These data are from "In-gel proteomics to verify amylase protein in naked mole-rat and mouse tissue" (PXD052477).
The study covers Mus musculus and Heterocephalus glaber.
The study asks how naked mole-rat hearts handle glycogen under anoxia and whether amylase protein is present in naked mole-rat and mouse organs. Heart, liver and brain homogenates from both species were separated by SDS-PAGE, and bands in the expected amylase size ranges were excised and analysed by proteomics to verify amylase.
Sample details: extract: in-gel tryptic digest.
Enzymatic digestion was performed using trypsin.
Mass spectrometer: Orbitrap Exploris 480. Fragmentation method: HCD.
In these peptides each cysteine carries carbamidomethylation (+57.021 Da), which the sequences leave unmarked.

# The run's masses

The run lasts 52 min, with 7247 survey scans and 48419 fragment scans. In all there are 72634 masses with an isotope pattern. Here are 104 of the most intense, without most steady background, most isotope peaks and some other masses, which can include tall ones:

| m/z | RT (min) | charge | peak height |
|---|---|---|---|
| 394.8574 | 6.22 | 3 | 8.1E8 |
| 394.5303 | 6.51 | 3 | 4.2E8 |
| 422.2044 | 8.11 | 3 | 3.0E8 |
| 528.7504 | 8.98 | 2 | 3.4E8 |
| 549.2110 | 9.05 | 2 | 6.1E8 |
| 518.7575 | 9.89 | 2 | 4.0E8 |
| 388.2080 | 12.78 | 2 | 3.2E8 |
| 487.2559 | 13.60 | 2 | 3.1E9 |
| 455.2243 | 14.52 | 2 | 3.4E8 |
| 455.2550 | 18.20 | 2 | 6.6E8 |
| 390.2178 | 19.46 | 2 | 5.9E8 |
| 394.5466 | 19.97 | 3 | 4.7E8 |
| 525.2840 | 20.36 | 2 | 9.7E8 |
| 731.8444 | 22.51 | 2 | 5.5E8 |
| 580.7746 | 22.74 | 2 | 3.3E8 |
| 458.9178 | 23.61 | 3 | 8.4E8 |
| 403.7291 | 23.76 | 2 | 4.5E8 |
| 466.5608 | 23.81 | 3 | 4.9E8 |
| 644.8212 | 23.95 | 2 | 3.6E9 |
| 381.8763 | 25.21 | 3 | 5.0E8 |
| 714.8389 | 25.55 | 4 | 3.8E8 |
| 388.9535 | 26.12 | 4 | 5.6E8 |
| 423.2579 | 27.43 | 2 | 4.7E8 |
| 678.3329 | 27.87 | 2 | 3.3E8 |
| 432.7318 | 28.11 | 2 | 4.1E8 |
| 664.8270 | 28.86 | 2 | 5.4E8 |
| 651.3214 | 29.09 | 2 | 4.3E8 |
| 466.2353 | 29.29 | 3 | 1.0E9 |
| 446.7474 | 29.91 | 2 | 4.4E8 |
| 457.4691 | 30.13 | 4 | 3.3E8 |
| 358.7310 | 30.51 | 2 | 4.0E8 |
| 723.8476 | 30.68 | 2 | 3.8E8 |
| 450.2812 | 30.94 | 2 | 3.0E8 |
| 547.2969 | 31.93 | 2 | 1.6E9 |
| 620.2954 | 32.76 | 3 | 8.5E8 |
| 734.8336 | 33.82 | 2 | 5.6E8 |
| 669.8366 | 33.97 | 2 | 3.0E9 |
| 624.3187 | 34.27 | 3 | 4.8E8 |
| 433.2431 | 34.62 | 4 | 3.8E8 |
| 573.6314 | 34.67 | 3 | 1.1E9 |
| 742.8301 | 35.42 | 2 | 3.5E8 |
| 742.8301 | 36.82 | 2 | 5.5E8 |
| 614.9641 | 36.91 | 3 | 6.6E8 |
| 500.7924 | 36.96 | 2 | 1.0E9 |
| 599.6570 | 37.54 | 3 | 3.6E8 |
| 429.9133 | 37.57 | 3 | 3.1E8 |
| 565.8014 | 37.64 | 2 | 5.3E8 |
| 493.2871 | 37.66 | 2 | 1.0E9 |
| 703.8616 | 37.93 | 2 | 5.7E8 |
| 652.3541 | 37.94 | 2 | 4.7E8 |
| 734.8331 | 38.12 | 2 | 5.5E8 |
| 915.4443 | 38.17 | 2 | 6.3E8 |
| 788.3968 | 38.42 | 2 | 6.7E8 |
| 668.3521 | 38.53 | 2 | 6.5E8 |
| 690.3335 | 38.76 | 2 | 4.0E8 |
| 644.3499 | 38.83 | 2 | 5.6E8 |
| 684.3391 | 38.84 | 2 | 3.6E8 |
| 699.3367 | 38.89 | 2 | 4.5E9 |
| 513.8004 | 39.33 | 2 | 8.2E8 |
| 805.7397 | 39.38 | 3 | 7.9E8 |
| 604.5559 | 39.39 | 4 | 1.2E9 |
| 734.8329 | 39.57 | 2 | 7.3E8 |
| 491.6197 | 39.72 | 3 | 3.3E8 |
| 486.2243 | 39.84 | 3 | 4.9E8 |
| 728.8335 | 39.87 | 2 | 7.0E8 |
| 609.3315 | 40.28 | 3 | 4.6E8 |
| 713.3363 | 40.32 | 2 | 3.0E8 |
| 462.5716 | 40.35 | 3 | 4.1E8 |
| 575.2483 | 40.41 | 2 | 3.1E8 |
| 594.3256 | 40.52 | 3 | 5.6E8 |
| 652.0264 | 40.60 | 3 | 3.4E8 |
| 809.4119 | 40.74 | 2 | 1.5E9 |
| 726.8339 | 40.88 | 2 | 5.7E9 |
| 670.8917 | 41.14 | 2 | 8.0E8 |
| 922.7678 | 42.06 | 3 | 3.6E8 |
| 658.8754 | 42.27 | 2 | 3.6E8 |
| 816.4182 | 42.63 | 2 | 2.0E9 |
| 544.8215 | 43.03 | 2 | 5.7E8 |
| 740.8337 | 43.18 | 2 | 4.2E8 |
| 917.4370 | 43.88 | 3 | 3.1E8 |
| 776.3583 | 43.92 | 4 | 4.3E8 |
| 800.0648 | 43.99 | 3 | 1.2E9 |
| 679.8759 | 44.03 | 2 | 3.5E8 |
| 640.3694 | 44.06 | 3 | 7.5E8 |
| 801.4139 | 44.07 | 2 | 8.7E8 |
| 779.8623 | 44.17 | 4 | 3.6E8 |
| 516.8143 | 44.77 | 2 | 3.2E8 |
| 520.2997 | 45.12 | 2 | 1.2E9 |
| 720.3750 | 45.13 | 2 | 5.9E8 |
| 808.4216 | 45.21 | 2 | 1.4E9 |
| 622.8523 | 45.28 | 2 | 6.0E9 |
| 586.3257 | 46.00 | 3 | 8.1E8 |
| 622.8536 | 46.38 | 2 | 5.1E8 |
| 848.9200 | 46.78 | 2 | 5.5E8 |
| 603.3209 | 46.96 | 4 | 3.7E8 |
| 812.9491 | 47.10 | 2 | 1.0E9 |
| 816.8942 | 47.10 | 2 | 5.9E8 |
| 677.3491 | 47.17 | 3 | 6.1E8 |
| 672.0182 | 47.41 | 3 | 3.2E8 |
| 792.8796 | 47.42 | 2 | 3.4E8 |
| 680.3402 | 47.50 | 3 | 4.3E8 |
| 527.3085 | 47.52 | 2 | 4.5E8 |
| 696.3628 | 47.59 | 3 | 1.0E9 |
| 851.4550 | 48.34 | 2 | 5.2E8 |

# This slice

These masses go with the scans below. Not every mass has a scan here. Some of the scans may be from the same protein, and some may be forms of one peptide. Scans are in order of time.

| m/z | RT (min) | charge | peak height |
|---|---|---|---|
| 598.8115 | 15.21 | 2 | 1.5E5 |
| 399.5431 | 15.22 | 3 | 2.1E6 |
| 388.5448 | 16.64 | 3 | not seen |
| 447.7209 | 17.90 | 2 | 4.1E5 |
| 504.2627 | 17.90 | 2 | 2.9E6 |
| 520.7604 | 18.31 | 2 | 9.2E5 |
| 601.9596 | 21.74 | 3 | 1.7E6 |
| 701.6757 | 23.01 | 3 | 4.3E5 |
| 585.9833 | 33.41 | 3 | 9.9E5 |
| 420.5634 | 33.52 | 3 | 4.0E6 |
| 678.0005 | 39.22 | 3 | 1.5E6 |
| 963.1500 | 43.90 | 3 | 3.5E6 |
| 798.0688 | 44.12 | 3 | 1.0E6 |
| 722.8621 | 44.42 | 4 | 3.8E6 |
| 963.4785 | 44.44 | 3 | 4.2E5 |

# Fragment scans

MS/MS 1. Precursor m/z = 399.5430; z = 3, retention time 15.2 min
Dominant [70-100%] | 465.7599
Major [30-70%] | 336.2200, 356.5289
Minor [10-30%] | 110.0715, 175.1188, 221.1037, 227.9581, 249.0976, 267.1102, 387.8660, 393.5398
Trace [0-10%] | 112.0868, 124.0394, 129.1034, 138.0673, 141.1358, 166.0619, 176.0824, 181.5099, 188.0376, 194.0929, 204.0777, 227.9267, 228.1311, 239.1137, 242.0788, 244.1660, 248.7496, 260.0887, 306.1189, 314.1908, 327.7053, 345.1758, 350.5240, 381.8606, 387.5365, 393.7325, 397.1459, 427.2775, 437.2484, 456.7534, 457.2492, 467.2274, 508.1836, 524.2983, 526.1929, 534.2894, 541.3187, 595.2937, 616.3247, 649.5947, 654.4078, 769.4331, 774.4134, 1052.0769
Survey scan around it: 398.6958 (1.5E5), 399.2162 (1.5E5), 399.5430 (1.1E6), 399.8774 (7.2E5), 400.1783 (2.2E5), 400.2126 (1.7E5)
Peak identities: 175.1188: y_1+ +R; 336.2200: y_5++; 393.7325: y_6++ +D; 437.2484: y_7++ +S; 465.7599: y_8++ +G; 534.2894: y_9++ +H; 356.5289: y_9+++; 267.1102: b_2+ +EH; 526.1929: b_5+ +GSD; 314.1908: y_2-NH3+; 427.2775: y_3-NH3+; 541.3187: y_4-NH3+; 654.4078: y_5-NH3+; 327.7053: y_5-NH3++; 769.4331: y_6-NH3+; 456.7534: y_8-H2O++; 457.2492: y_8-NH3++; 249.0976: b_2-H2O+; 306.1189: b_3-H2O+; 508.1836: b_5-H2O+; 239.1137: a_2+; 393.5398: precursor-H2O+++; 242.0788: int(GSD-H2O); 260.0887: int(GSD); 397.1459: int(HGSD); 110.0715: imm. H; 112.0868: imm. R-NH3
Rank 1: EHGSDLNLRR (prob. 99%)
Source protein: Glucose-6-phosphate isomerase (Gpi, A0AAX6RH59, Heterocephalus glaber)

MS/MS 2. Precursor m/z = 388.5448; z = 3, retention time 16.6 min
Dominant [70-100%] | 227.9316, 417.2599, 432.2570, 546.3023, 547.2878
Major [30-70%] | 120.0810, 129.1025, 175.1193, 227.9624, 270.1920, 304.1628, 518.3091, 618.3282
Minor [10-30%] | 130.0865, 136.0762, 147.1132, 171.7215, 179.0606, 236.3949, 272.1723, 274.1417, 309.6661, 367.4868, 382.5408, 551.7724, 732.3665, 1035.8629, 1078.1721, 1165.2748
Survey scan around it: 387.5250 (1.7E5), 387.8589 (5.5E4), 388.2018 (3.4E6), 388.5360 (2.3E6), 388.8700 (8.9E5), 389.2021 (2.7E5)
Peak identities: 175.1193: y_1+ +R; 304.1628: y_2+ +E; 432.2570: y_3+ +K; 547.2878: y_4+ +D; 274.1417: y_4++; 618.3282: y_5+ +A; 309.6661: y_5++; 270.1920: b_2+ +RL; 417.2599: b_3+ +F; 546.3023: b_4+ +E; 732.3665: b_6+ +AD; 518.3091: a_4+; 382.5408: precursor-H2O+++; 120.0810: imm. F
Rank 1: RLFEADKER (prob. 99%)
Source protein: Glucose-6-phosphate isomerase (Gpi, A0AAX6RH59, Heterocephalus glaber)

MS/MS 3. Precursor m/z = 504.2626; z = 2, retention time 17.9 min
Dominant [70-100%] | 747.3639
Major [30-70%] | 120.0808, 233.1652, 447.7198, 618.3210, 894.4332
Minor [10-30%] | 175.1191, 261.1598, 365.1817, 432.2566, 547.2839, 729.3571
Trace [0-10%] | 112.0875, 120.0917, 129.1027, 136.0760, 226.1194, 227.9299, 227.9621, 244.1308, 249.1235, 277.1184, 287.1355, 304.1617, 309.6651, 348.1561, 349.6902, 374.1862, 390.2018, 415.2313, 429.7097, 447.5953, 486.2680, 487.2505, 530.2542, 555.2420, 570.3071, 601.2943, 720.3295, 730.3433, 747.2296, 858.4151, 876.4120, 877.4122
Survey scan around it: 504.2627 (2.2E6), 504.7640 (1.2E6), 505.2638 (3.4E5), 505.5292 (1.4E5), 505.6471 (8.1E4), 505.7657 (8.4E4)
Relative to scan 2, the neutral mass is about 156.10 Da lighter. Shared peaks include scan 2's y_1+, y_2+, y_3+, y_4+, y_5+ and y_5++. Moved by the same mass: scan 2's b_3+ to 261.1598 (b_2+ here), b_4+ to 390.2018 (b_3+ here).
Peak identities: 175.1191: y_1+ +R; 304.1617: y_2+ +E; 432.2566: y_3+ +K; 547.2839: y_4+ +D; 618.3210: y_5+ +A; 309.6651: y_5++; 747.3639: y_6+ +E; 374.1862: y_6++; 894.4332: y_7+ +F; 447.7198: y_7++; 261.1598: b_2+ +LF; 390.2018: b_3+ +E; 287.1355: y_2-NH3+; 415.2313: y_3-NH3+; 530.2542: y_4-NH3+; 601.2943: y_5-NH3+; 729.3571: y_6-H2O+; 730.3433: y_6-NH3+; 365.1817: y_6-H2O++; 877.4122: y_7-NH3+; 233.1652: a_2+; 244.1308: int(DK); 249.1235: int(FE-CO); 277.1184: int(FE); 348.1561: int(FEA); 112.0875: imm. R-NH3; 120.0808: imm. F
Rank 1: LFEADKER (prob. 99%)
Source protein: Glucose-6-phosphate isomerase (Gpi, A0AAX6RH59, Heterocephalus glaber)

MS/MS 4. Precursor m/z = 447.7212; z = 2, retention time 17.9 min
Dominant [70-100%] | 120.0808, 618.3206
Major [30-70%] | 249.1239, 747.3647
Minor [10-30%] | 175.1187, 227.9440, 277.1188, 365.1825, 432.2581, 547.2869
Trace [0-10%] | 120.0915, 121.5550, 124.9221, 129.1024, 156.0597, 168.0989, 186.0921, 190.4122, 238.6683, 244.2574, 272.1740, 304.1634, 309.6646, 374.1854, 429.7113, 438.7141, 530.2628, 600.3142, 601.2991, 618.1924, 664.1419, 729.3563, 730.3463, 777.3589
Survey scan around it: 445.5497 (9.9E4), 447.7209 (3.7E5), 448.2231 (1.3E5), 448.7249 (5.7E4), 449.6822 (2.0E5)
Against scan 3, this peptide measures about 113.08 Da lighter. The two peak together, so the shorter may have broken off the longer in the ion source. Shared peaks include scan 3's y_1+, y_2+, y_3+, y_4+, y_5+, y_5++, y_6+ and y_6++. Moved by the same mass: scan 3's b_3+ to 277.1188 (b_2+ here).
Peak identities: 175.1187: y_1+ +R; 304.1634: y_2+ +E; 432.2581: y_3+ +K; 547.2869: y_4+ +D; 618.3206: y_5+ +A; 309.6646: y_5++; 747.3647: y_6+ +E; 374.1854: y_6++; 277.1188: b_2+ +FE; 530.2628: y_4-NH3+; 600.3142: y_5-H2O+; 601.2991: y_5-NH3+; 729.3563: y_6-H2O+; 730.3463: y_6-NH3+; 365.1825: y_6-H2O++; 249.1239: a_2+; 438.7141: precursor-H2O++; 120.0808: imm. F
Rank 1: FEADKER (prob. 99%)
Source protein: Glucose-6-phosphate isomerase (Gpi, A0AAX6RH59, Heterocephalus glaber)

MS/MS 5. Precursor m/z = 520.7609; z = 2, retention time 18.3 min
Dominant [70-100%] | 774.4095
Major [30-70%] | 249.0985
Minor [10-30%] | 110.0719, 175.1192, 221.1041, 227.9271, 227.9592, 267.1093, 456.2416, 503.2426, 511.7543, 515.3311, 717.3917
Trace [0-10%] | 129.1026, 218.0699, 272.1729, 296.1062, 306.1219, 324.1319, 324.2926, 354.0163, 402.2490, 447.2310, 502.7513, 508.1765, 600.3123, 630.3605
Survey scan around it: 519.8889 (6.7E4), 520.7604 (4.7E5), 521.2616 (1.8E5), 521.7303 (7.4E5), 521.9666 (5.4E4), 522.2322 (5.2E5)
Against scan 1, this peptide measures about 156.10 Da lighter. Shared peaks include that scan's b_2+ and y_1+. Moved by the same mass, divided by the ion's charge: that scan's y_9++ to 456.2416 (y_8++ here).
Peak identities: 175.1192: y_1+ +R; 402.2490: y_3+ +NL; 515.3311: y_4+ +L; 630.3605: y_5+ +D; 717.3917: y_6+ +S; 774.4095: y_7+ +G; 456.2416: y_8++ +H; 267.1093: b_2+ +EH; 324.1319: b_3+ +G; 447.2310: y_8-H2O++; 249.0985: b_2-H2O+; 306.1219: b_3-H2O+; 508.1765: b_5-H2O+; 511.7543: precursor-H2O++; 110.0719: imm. H
Rank 1: EHGSDLNLR (prob. 99%)
Source protein: Glucose-6-phosphate isomerase (Gpi, A0AAX6RH59, Heterocephalus glaber)

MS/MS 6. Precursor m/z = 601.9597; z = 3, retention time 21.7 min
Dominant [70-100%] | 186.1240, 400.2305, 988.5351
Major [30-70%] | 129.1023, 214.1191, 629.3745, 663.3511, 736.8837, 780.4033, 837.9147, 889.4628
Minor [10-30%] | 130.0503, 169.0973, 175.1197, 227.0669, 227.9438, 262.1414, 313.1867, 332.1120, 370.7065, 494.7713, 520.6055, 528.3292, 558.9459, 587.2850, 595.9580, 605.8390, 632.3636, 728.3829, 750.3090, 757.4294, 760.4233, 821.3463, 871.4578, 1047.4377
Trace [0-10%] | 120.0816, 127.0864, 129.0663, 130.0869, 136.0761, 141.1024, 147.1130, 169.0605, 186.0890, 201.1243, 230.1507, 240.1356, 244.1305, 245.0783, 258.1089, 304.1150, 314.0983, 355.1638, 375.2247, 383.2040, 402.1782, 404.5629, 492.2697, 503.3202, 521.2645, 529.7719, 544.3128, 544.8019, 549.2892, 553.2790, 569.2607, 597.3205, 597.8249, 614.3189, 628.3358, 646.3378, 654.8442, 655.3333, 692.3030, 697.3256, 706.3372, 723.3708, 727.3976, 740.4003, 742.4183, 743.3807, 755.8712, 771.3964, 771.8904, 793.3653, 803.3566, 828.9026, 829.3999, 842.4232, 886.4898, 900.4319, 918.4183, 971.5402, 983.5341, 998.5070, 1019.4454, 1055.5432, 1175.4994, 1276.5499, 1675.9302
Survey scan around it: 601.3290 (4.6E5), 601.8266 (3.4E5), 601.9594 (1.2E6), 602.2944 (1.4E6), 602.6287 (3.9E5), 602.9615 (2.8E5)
Peak identities: 175.1197: y_1+ +R; 400.2305: y_3+ +PQ; 528.3292: y_4+ +K; 629.3745: y_5+ +T; 757.4294: y_6+ +Q; 983.5341: y_8+ +PE; 492.2697: y_8++; 605.8390: y_10++ +RA; 663.3511: y_11++ +D; 736.8837: y_12++ +F; 780.4033: y_13++ +S; 520.6055: y_13+++; 837.9147: y_14++ +D; 558.9459: y_14+++; 130.0503: b_1+ +(+42.01)-S; 245.0783: b_2+ +D; 332.1120: b_3+ +S; 750.3090: b_6+ +FDR; 821.3463: b_7+ +A; 1047.4377: b_9+ +PE; 1175.4994: b_10+ +Q; 1276.5499: b_11+ +T; 383.2040: y_3-NH3+; 740.4003: y_6-NH3+; 370.7065: y_6-NH3++; 597.3205: y_10-NH3++; 654.8442: y_11-NH3++; 728.3829: y_12-NH3++; 771.3964: y_13-H2O++; 771.8904: y_13-NH3++; 828.9026: y_14-H2O++; 829.3999: y_14-NH3++; 227.0669: b_2-H2O+; 314.0983: b_3-H2O+; 304.1150: a_3+; 1019.4454: a_9+; 595.9580: precursor-H2O+++; 141.1024: int(AP-CO); 169.0973: int(AP); 230.1507: int(TK); 258.1089: int(EQ); 355.1638: int(PEQ); 120.0816: imm. F; 597.8249: y_10-NH3++ isotope
Rank 1: (+42.01)-SDSFDRAPEQTKPQR (prob. 99%)
Source protein: Polyadenylate-binding protein-interacting protein 1 (Paip1, Q8VE62, Mus musculus)

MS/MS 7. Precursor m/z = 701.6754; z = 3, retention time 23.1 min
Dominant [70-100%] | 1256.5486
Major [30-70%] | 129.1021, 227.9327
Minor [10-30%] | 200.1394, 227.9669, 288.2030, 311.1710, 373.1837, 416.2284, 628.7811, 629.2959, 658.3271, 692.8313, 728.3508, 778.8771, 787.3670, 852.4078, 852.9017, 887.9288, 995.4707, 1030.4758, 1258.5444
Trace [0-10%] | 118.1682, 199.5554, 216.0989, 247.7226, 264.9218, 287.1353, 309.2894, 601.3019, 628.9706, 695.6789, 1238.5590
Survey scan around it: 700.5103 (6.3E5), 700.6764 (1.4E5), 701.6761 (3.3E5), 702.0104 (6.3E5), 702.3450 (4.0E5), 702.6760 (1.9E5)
Peak identities: 416.2284: y_4+; 601.3019: y_6+ +GQ; 658.3271: y_7+ +G; 787.3670: y_8+ +E; 1256.5486: y_13+; 628.7811: y_13++; 692.8313: y_14++ +K; 728.3508: y_15++ +A; 778.8771: y_16++ +T; 852.4078: y_17++ +F; 887.9288: y_18++ +A; 995.4707: y_20++ +SQ; 1238.5590: y_13-H2O+; 311.1710: b_3-H2O+; 695.6789: precursor-H2O+++; 200.1394: int(AK); 216.0989: int(SQ); 287.1353: int(SQA); 852.9017: y_17++ isotope
Rank 1: ISQAFTAKPEGGEEGGQGSPR (prob. 99%)
Source protein: RUS1 family protein C16orf58 homolog (CUNH16orf58, G5BYB7, Heterocephalus glaber)

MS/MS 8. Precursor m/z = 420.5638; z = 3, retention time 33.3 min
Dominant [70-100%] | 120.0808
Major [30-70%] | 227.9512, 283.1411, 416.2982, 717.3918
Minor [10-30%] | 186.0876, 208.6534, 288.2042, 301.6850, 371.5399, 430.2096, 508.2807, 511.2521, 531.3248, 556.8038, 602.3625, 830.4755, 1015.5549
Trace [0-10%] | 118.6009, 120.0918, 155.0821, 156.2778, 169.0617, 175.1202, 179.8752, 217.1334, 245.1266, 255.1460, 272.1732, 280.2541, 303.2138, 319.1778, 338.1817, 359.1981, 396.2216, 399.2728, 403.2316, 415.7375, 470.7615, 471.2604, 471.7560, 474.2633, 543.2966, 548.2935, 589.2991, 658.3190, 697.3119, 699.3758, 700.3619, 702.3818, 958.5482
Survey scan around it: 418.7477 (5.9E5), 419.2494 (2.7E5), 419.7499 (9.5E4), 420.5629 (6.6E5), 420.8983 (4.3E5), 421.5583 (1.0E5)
Peak identities: 175.1202: y_1+ +R; 288.2042: y_2+ +L; 602.3625: y_5+ +RSA; 301.6850: y_5++; 717.3918: y_6+ +D; 359.1981: y_6++; 830.4755: y_7+ +L; 415.7375: y_7++; 699.3758: y_6-H2O+; 700.3619: y_6-NH3+
Rank 1: VEGGSLDRSALR (prob. 50%); or other (prob. 50%)
Source protein: Parathyroid cell calcium-sensing receptor (Vmn2r22, E9Q7S8, Mus musculus), if the peptide is right

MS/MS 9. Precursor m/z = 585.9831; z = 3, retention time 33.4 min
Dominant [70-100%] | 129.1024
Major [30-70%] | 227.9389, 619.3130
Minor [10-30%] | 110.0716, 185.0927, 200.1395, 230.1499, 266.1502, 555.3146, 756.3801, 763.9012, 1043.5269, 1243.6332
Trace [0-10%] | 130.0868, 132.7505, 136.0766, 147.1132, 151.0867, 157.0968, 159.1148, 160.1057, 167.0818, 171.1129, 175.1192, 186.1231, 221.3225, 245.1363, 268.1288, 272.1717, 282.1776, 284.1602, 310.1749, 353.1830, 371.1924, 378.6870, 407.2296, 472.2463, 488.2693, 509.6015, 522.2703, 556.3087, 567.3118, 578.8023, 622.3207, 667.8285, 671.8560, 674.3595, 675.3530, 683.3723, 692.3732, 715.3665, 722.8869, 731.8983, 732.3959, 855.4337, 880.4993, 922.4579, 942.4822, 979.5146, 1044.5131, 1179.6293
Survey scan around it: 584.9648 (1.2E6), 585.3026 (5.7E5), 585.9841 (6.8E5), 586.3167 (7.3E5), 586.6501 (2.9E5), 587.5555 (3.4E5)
Peak identities: 147.1132: y_1+ +K; 407.2296: y_3+ +LM(+15.99); 619.3130: y_5+ +PD; 756.3801: y_6+ +H; 378.6870: y_6++; 855.4337: y_7+ +V; 942.4822: y_8+ +S; 1043.5269: y_9+ +T; 522.2703: y_9++; 578.8023: y_10++ +L; 1243.6332: y_11+ +S; 622.3207: y_11++; 671.8560: y_12++ +V; 715.3665: y_13++ +S; 763.9012: y_14++ +P; 509.6015: y_14+++; 230.1499: b_2+ +KT; 675.3530: b_13++; 731.8983: b_14++ +L; 129.1024: y_1-H2O+; 130.0868: y_1-NH3+; 555.3146: y_5-CH4SO+; 692.3732: y_6-CH4SO+; 979.5146: y_9-CH4SO+; 1179.6293: y_11-CH4SO+; 683.3723: y_13-CH4SO++; 310.1749: b_3-NH3+; 722.8869: b_14-H2O++; 266.1502: int(PSV-H2O); 284.1602: int(PSV); 371.1924: int(PSVS); 110.0716: imm. H; 732.3959: b_14++ isotope
Rank 1: KTPSVSLTSVHPDLM(+15.99)K (prob. 99%)
Source protein: Vacuolar fusion protein CCZ1 homolog (Ccz1, Q8C1Y8, Mus musculus)

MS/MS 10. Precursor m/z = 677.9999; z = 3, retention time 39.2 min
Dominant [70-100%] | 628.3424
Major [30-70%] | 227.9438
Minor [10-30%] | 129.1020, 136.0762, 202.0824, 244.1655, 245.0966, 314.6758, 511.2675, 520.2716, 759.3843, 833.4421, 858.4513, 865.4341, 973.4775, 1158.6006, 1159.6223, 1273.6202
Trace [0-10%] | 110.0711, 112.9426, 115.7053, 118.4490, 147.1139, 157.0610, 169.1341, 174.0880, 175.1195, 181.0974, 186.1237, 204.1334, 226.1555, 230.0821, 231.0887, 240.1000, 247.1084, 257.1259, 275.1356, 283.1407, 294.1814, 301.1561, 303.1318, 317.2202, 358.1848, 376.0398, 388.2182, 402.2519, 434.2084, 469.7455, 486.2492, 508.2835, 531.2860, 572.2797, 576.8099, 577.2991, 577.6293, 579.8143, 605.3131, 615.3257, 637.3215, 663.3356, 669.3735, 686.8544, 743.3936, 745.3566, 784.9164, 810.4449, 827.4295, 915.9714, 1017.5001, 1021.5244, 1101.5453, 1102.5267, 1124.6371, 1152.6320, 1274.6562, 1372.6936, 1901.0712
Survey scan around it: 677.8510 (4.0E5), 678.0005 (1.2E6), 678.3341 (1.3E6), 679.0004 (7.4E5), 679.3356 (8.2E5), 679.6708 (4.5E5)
Peak identities: 175.1195: y_1+ +R; 402.2519: y_3+ +IN; 531.2860: y_4+ +E; 628.3424: y_5+ +P; 314.6758: y_5++; 858.4513: y_7+ +VM; 973.4775: y_8+ +D; 1158.6006: y_10+ +GK; 637.3215: y_11++ +D; 1372.6936: y_12+ +V; 686.8544: y_12++; 743.3936: y_13++ +L; 865.4341: y_15++ +PM(+15.99); 577.2991: y_15+++; 915.9714: y_16++ +T; 202.0824: b_2+ +SN; 303.1318: b_3+ +T; 759.3843: b_7+; 1273.6202: b_12+; 833.4421: y_15-CH4SO++; 174.0880: a_2+; 275.1356: a_3+; 186.1237: int(GK); 245.0966: int(PM(+15.99)); 572.2797: int(PM(+15.99)LVD); 577.6293: y_15+++ isotope
Rank 1: SNTPM(+15.99)LVDGKDVMPEINR (prob. 99%)
Source protein: Glucose-6-phosphate isomerase (Gpi, A0AAX6RH59, Heterocephalus glaber)

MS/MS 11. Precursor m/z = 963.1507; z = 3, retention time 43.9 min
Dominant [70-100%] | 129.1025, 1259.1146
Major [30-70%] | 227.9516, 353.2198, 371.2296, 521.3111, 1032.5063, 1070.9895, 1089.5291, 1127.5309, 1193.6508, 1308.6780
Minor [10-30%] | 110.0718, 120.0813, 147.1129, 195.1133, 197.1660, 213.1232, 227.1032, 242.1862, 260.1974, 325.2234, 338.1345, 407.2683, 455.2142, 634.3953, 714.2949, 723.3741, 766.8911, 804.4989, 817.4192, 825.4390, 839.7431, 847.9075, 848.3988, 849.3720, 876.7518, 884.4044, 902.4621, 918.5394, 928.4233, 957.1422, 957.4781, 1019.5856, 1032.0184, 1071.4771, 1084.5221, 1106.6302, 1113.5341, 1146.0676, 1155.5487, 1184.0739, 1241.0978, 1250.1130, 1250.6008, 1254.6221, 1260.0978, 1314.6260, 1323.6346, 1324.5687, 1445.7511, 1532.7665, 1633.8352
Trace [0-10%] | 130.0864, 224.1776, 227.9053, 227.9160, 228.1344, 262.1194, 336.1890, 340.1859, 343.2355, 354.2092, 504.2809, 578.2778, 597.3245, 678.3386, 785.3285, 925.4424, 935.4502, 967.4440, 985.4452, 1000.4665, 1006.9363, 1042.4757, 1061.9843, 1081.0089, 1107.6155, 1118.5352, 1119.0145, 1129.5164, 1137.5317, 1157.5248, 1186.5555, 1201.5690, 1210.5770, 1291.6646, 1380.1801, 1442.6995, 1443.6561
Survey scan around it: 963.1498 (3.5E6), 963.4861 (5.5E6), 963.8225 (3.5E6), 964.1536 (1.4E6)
Peak identities: 147.1129: y_1+ +K; 260.1974: y_2+ +I; 407.2683: y_3+ +F; 521.3111: y_4+ +N; 634.3953: y_5+ +I; 804.4989: y_7+ +GL; 918.5394: y_8+ +N; 1019.5856: y_9+ +T; 1106.6302: y_10+ +S; 1193.6508: y_11+ +S; 1308.6780: y_12+ +D; 1445.7511: y_13+ +H; 723.3741: y_13++; 1532.7665: y_14+ +S; 766.8911: y_14++; 1633.8352: y_15+ +T; 817.4192: y_15++; 902.4621: y_17++ +AV; 1032.0184: y_20++ +GSD; 1089.5291: y_21++ +D; 1146.0676: y_22++ +L; 1210.5770: y_23++ +E; 1259.1146: y_24++ +P; 839.7431: y_24+++; 1323.6346: y_25++ +E; 1380.1801: y_26++ +I; 242.1862: b_2+ +KI; 371.2296: b_3+ +E; 597.3245: b_5+ +PE; 825.4390: b_7+ +LD; 1084.5221: b_10+ +GSD; 1155.5487: b_11+ +A; 578.2778: b_11++; 1254.6221: b_12+ +V; 678.3386: b_13++ +T; 1442.6995: b_14+ +S; 847.9075: b_16++ +HD; 985.4452: b_19++ +SST; 1042.4757: b_20++ +N; 1070.9895: b_21++ +G; 1127.5309: b_22++ +L; 1184.0739: b_23++ +I; 1241.0978: b_24++ +N; 1314.6260: b_25++ +F; 129.1025: y_1-H2O+; 130.0864: y_1-NH3+; 504.2809: y_4-NH3+; 1291.6646: y_12-NH3+; 1081.0089: y_21-NH3++; 1201.5690: y_23-H2O++; 1250.1130: y_24-H2O++; 1250.6008: y_24-NH3++; 224.1776: b_2-H2O+; 353.2198: b_3-H2O+; 354.2092: b_3-NH3+; 1137.5317: b_11-H2O+; 1061.9843: b_21-H2O++; 1118.5352: b_22-H2O++; 1119.0145: b_22-NH3++; 343.2355: a_3+; 957.1422: precursor-H2O+++; 957.4781: precursor-NH3+++; 227.1032: int(EP); 228.1344: int(IN); 262.1194: int(NF); 340.1859: int(IEP); 455.2142: int(PELD); 110.0718: imm. H; 120.0813: imm. F
Rank 1: KIEPELDGSDAVTSHDSSTNGLINFIK (prob. 99%)
Source protein: Glucose-6-phosphate isomerase (Gpi, A0AAX6RH59, Heterocephalus glaber)

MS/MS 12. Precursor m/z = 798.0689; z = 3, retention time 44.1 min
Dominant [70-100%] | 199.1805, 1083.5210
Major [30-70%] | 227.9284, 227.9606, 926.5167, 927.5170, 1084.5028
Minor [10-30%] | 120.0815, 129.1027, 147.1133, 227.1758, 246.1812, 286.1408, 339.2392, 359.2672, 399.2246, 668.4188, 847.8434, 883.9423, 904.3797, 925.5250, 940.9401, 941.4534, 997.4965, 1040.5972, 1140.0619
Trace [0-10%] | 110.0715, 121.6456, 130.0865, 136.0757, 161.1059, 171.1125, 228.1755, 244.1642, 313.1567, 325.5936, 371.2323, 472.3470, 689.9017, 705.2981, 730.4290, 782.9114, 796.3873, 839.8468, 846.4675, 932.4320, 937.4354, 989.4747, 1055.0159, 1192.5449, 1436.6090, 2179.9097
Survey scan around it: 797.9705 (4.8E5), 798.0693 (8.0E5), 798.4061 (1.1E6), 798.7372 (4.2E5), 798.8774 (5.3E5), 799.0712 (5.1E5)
Peak identities: 147.1133: y_1+ +K; 246.1812: y_2+ +V; 359.2672: y_3+ +I; 472.3470: y_4+ +I; 730.4290: y_6+ +EE; 782.9114: y_13++; 883.9423: y_15++ +SD; 940.9401: y_16++ +N; 997.4965: y_17++ +I; 1055.0159: y_18++ +D; 1083.5210: y_19++ +G; 1140.0619: y_20++ +L; 227.1758: b_2+ +IL; 399.2246: b_4+ +GD; 129.1027: y_1-H2O+; 130.0865: y_1-NH3+; 932.4320: y_16-NH3++; 199.1805: a_2+; 371.2323: a_4+; 171.1125: int(LG); 286.1408: int(LGD); 120.0815: imm. F
Rank 1: ILGDINSDFTRADEDEEIIVK (prob. 99%)
Source protein: Vacuolar fusion protein CCZ1 homolog (Ccz1, Q8C1Y8, Mus musculus)

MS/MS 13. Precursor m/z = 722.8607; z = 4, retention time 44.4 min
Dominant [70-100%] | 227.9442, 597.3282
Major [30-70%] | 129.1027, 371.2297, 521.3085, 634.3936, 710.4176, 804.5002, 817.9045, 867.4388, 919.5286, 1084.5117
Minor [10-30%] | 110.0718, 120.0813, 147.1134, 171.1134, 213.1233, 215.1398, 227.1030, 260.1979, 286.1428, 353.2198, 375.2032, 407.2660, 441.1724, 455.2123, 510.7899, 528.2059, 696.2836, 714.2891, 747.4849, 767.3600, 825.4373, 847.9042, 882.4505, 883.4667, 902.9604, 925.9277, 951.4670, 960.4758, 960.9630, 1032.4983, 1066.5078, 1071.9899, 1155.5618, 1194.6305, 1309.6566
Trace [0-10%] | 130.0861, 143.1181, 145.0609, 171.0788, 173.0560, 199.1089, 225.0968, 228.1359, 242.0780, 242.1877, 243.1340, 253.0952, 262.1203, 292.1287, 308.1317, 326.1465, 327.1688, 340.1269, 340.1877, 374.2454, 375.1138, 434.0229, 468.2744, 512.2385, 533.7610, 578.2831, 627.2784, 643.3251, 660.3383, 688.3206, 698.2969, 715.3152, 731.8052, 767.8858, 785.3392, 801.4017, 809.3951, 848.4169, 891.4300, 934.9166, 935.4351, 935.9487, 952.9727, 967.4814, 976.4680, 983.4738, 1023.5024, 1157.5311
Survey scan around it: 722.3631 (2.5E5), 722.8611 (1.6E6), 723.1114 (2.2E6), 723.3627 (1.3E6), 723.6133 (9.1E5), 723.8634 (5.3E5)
Against scan 11, this peptide measures about 0.98 Da heavier. Recurring here: scan 11's b_11++, b_16++, y_1+, y_2+, y_3+, y_4+, y_5+ and y_7+. Shifted by that mass, divided by the ion's charge: scan 11's y_8+ to 919.5286, y_11+ to 1194.6305, y_12+ to 1309.6566, y_15++ to 817.9045, y_17++ to 902.9604.
Peak identities: 147.1134: y_1+ +K; 260.1979: y_2+ +I; 407.2660: y_3+ +F; 521.3085: y_4+ +N; 634.3936: y_5+ +I; 747.4849: y_6+ +L; 374.2454: y_6++; 804.5002: y_7+ +G; 919.5286: y_8+ +N(+0.98); 510.7899: y_9++ +T; 1194.6305: y_11+ +SS; 1309.6566: y_12+ +D; 817.9045: y_15++ +TSH; 867.4388: y_16++ +V; 902.9604: y_17++ +A; 960.4758: y_18++ +D; 1032.4983: y_20++ +GS; 242.1877: b_2+ +KI; 371.2297: b_3+ +E; 468.2744: b_4+ +P; 597.3282: b_5+ +E; 710.4176: b_6+ +L; 825.4373: b_7+ +D; 882.4505: b_8+ +G; 1084.5117: b_10+ +SD; 1155.5618: b_11+ +A; 578.2831: b_11++; 847.9042: b_16++; 891.4300: b_17++ +S; 934.9166: b_18++ +S; 129.1027: y_1-H2O+; 130.0861: y_1-NH3+; 809.3951: y_15-NH3++; 1023.5024: y_20-H2O++; 353.2198: b_3-H2O+; 951.4670: b_9-H2O+; 1066.5078: b_10-H2O+; 533.7610: b_10-H2O++; 925.9277: b_18-H2O++; 143.1181: int(AV-CO); 145.0609: int(GS); 171.1134: int(AV); 173.0560: int(DG); 199.1089: int(EP-CO); 215.1398: int(IE-CO); 225.0968: int(SH); 227.1030: int(EP); 228.1359: int(IN); 243.1340: int(IE); 253.0952: int(HD); 262.1203: int(NF); 286.1428: int(LDG); 326.1465: int(TSH); 340.1269: int(SHD); 340.1877: int(IEP); 375.1138: int(DGSD); 375.2032: int(INF); 441.1724: int(TSHD); 455.2123: int(PELD); 512.2385: int(PELDG); 110.0718: imm. H; 120.0813: imm. F
Rank 1: KIEPELDGSDAVTSHDSSTN(+0.98)GLINFIK (prob. 99%)
Source protein: Glucose-6-phosphate isomerase (Gpi, A0AAX6RH59, Heterocephalus glaber)

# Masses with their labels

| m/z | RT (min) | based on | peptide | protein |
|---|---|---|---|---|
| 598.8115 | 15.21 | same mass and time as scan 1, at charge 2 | EHGSDLNLRR | Gpi |
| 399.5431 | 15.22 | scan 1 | EHGSDLNLRR | Gpi |
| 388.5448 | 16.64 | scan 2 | RLFEADKER | Gpi |
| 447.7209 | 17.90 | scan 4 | FEADKER | Gpi |
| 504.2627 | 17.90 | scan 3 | LFEADKER | Gpi |
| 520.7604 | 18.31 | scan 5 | EHGSDLNLR | Gpi |
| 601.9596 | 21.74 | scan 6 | (+42.01)-SDSFDRAPEQTKPQR | Paip1 |
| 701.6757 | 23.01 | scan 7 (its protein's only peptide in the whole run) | ISQAFTAKPEGGEEGGQGSPR | CUNH16orf58 (rests on one peptide) |
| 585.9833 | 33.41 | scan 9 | KTPSVSLTSVHPDLM(+15.99)K | Ccz1 |
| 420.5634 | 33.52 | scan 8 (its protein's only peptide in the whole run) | VEGGSLDRSALR (only a guess) | Vmn2r22, if the peptide is right (rests on one peptide) |
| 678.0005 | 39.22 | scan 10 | SNTPM(+15.99)LVDGKDVMPEINR | Gpi |
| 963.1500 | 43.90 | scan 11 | KIEPELDGSDAVTSHDSSTNGLINFIK | Gpi |
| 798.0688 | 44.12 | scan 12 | ILGDINSDFTRADEDEEIIVK | Ccz1 |
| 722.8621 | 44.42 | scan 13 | KIEPELDGSDAVTSHDSSTN(+0.98)GLINFIK | Gpi |
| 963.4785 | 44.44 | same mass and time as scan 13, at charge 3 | KIEPELDGSDAVTSHDSSTN(+0.98)GLINFIK | Gpi |

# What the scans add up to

- Scans 1, 2, 3, 4, 5, 10, 11 and 13: 7 peptides of Glucose-6-phosphate isomerase (Gpi, A0AAX6RH59, Heterocephalus glaber). These scans cover residues 19-36, 107-124 and 550-576 of its 584 residues.
- Scans 9 and 12: 2 peptides of Vacuolar fusion protein CCZ1 homolog (Ccz1, Q8C1Y8, Mus musculus). These scans cover residues 394-430 of its 480 residues.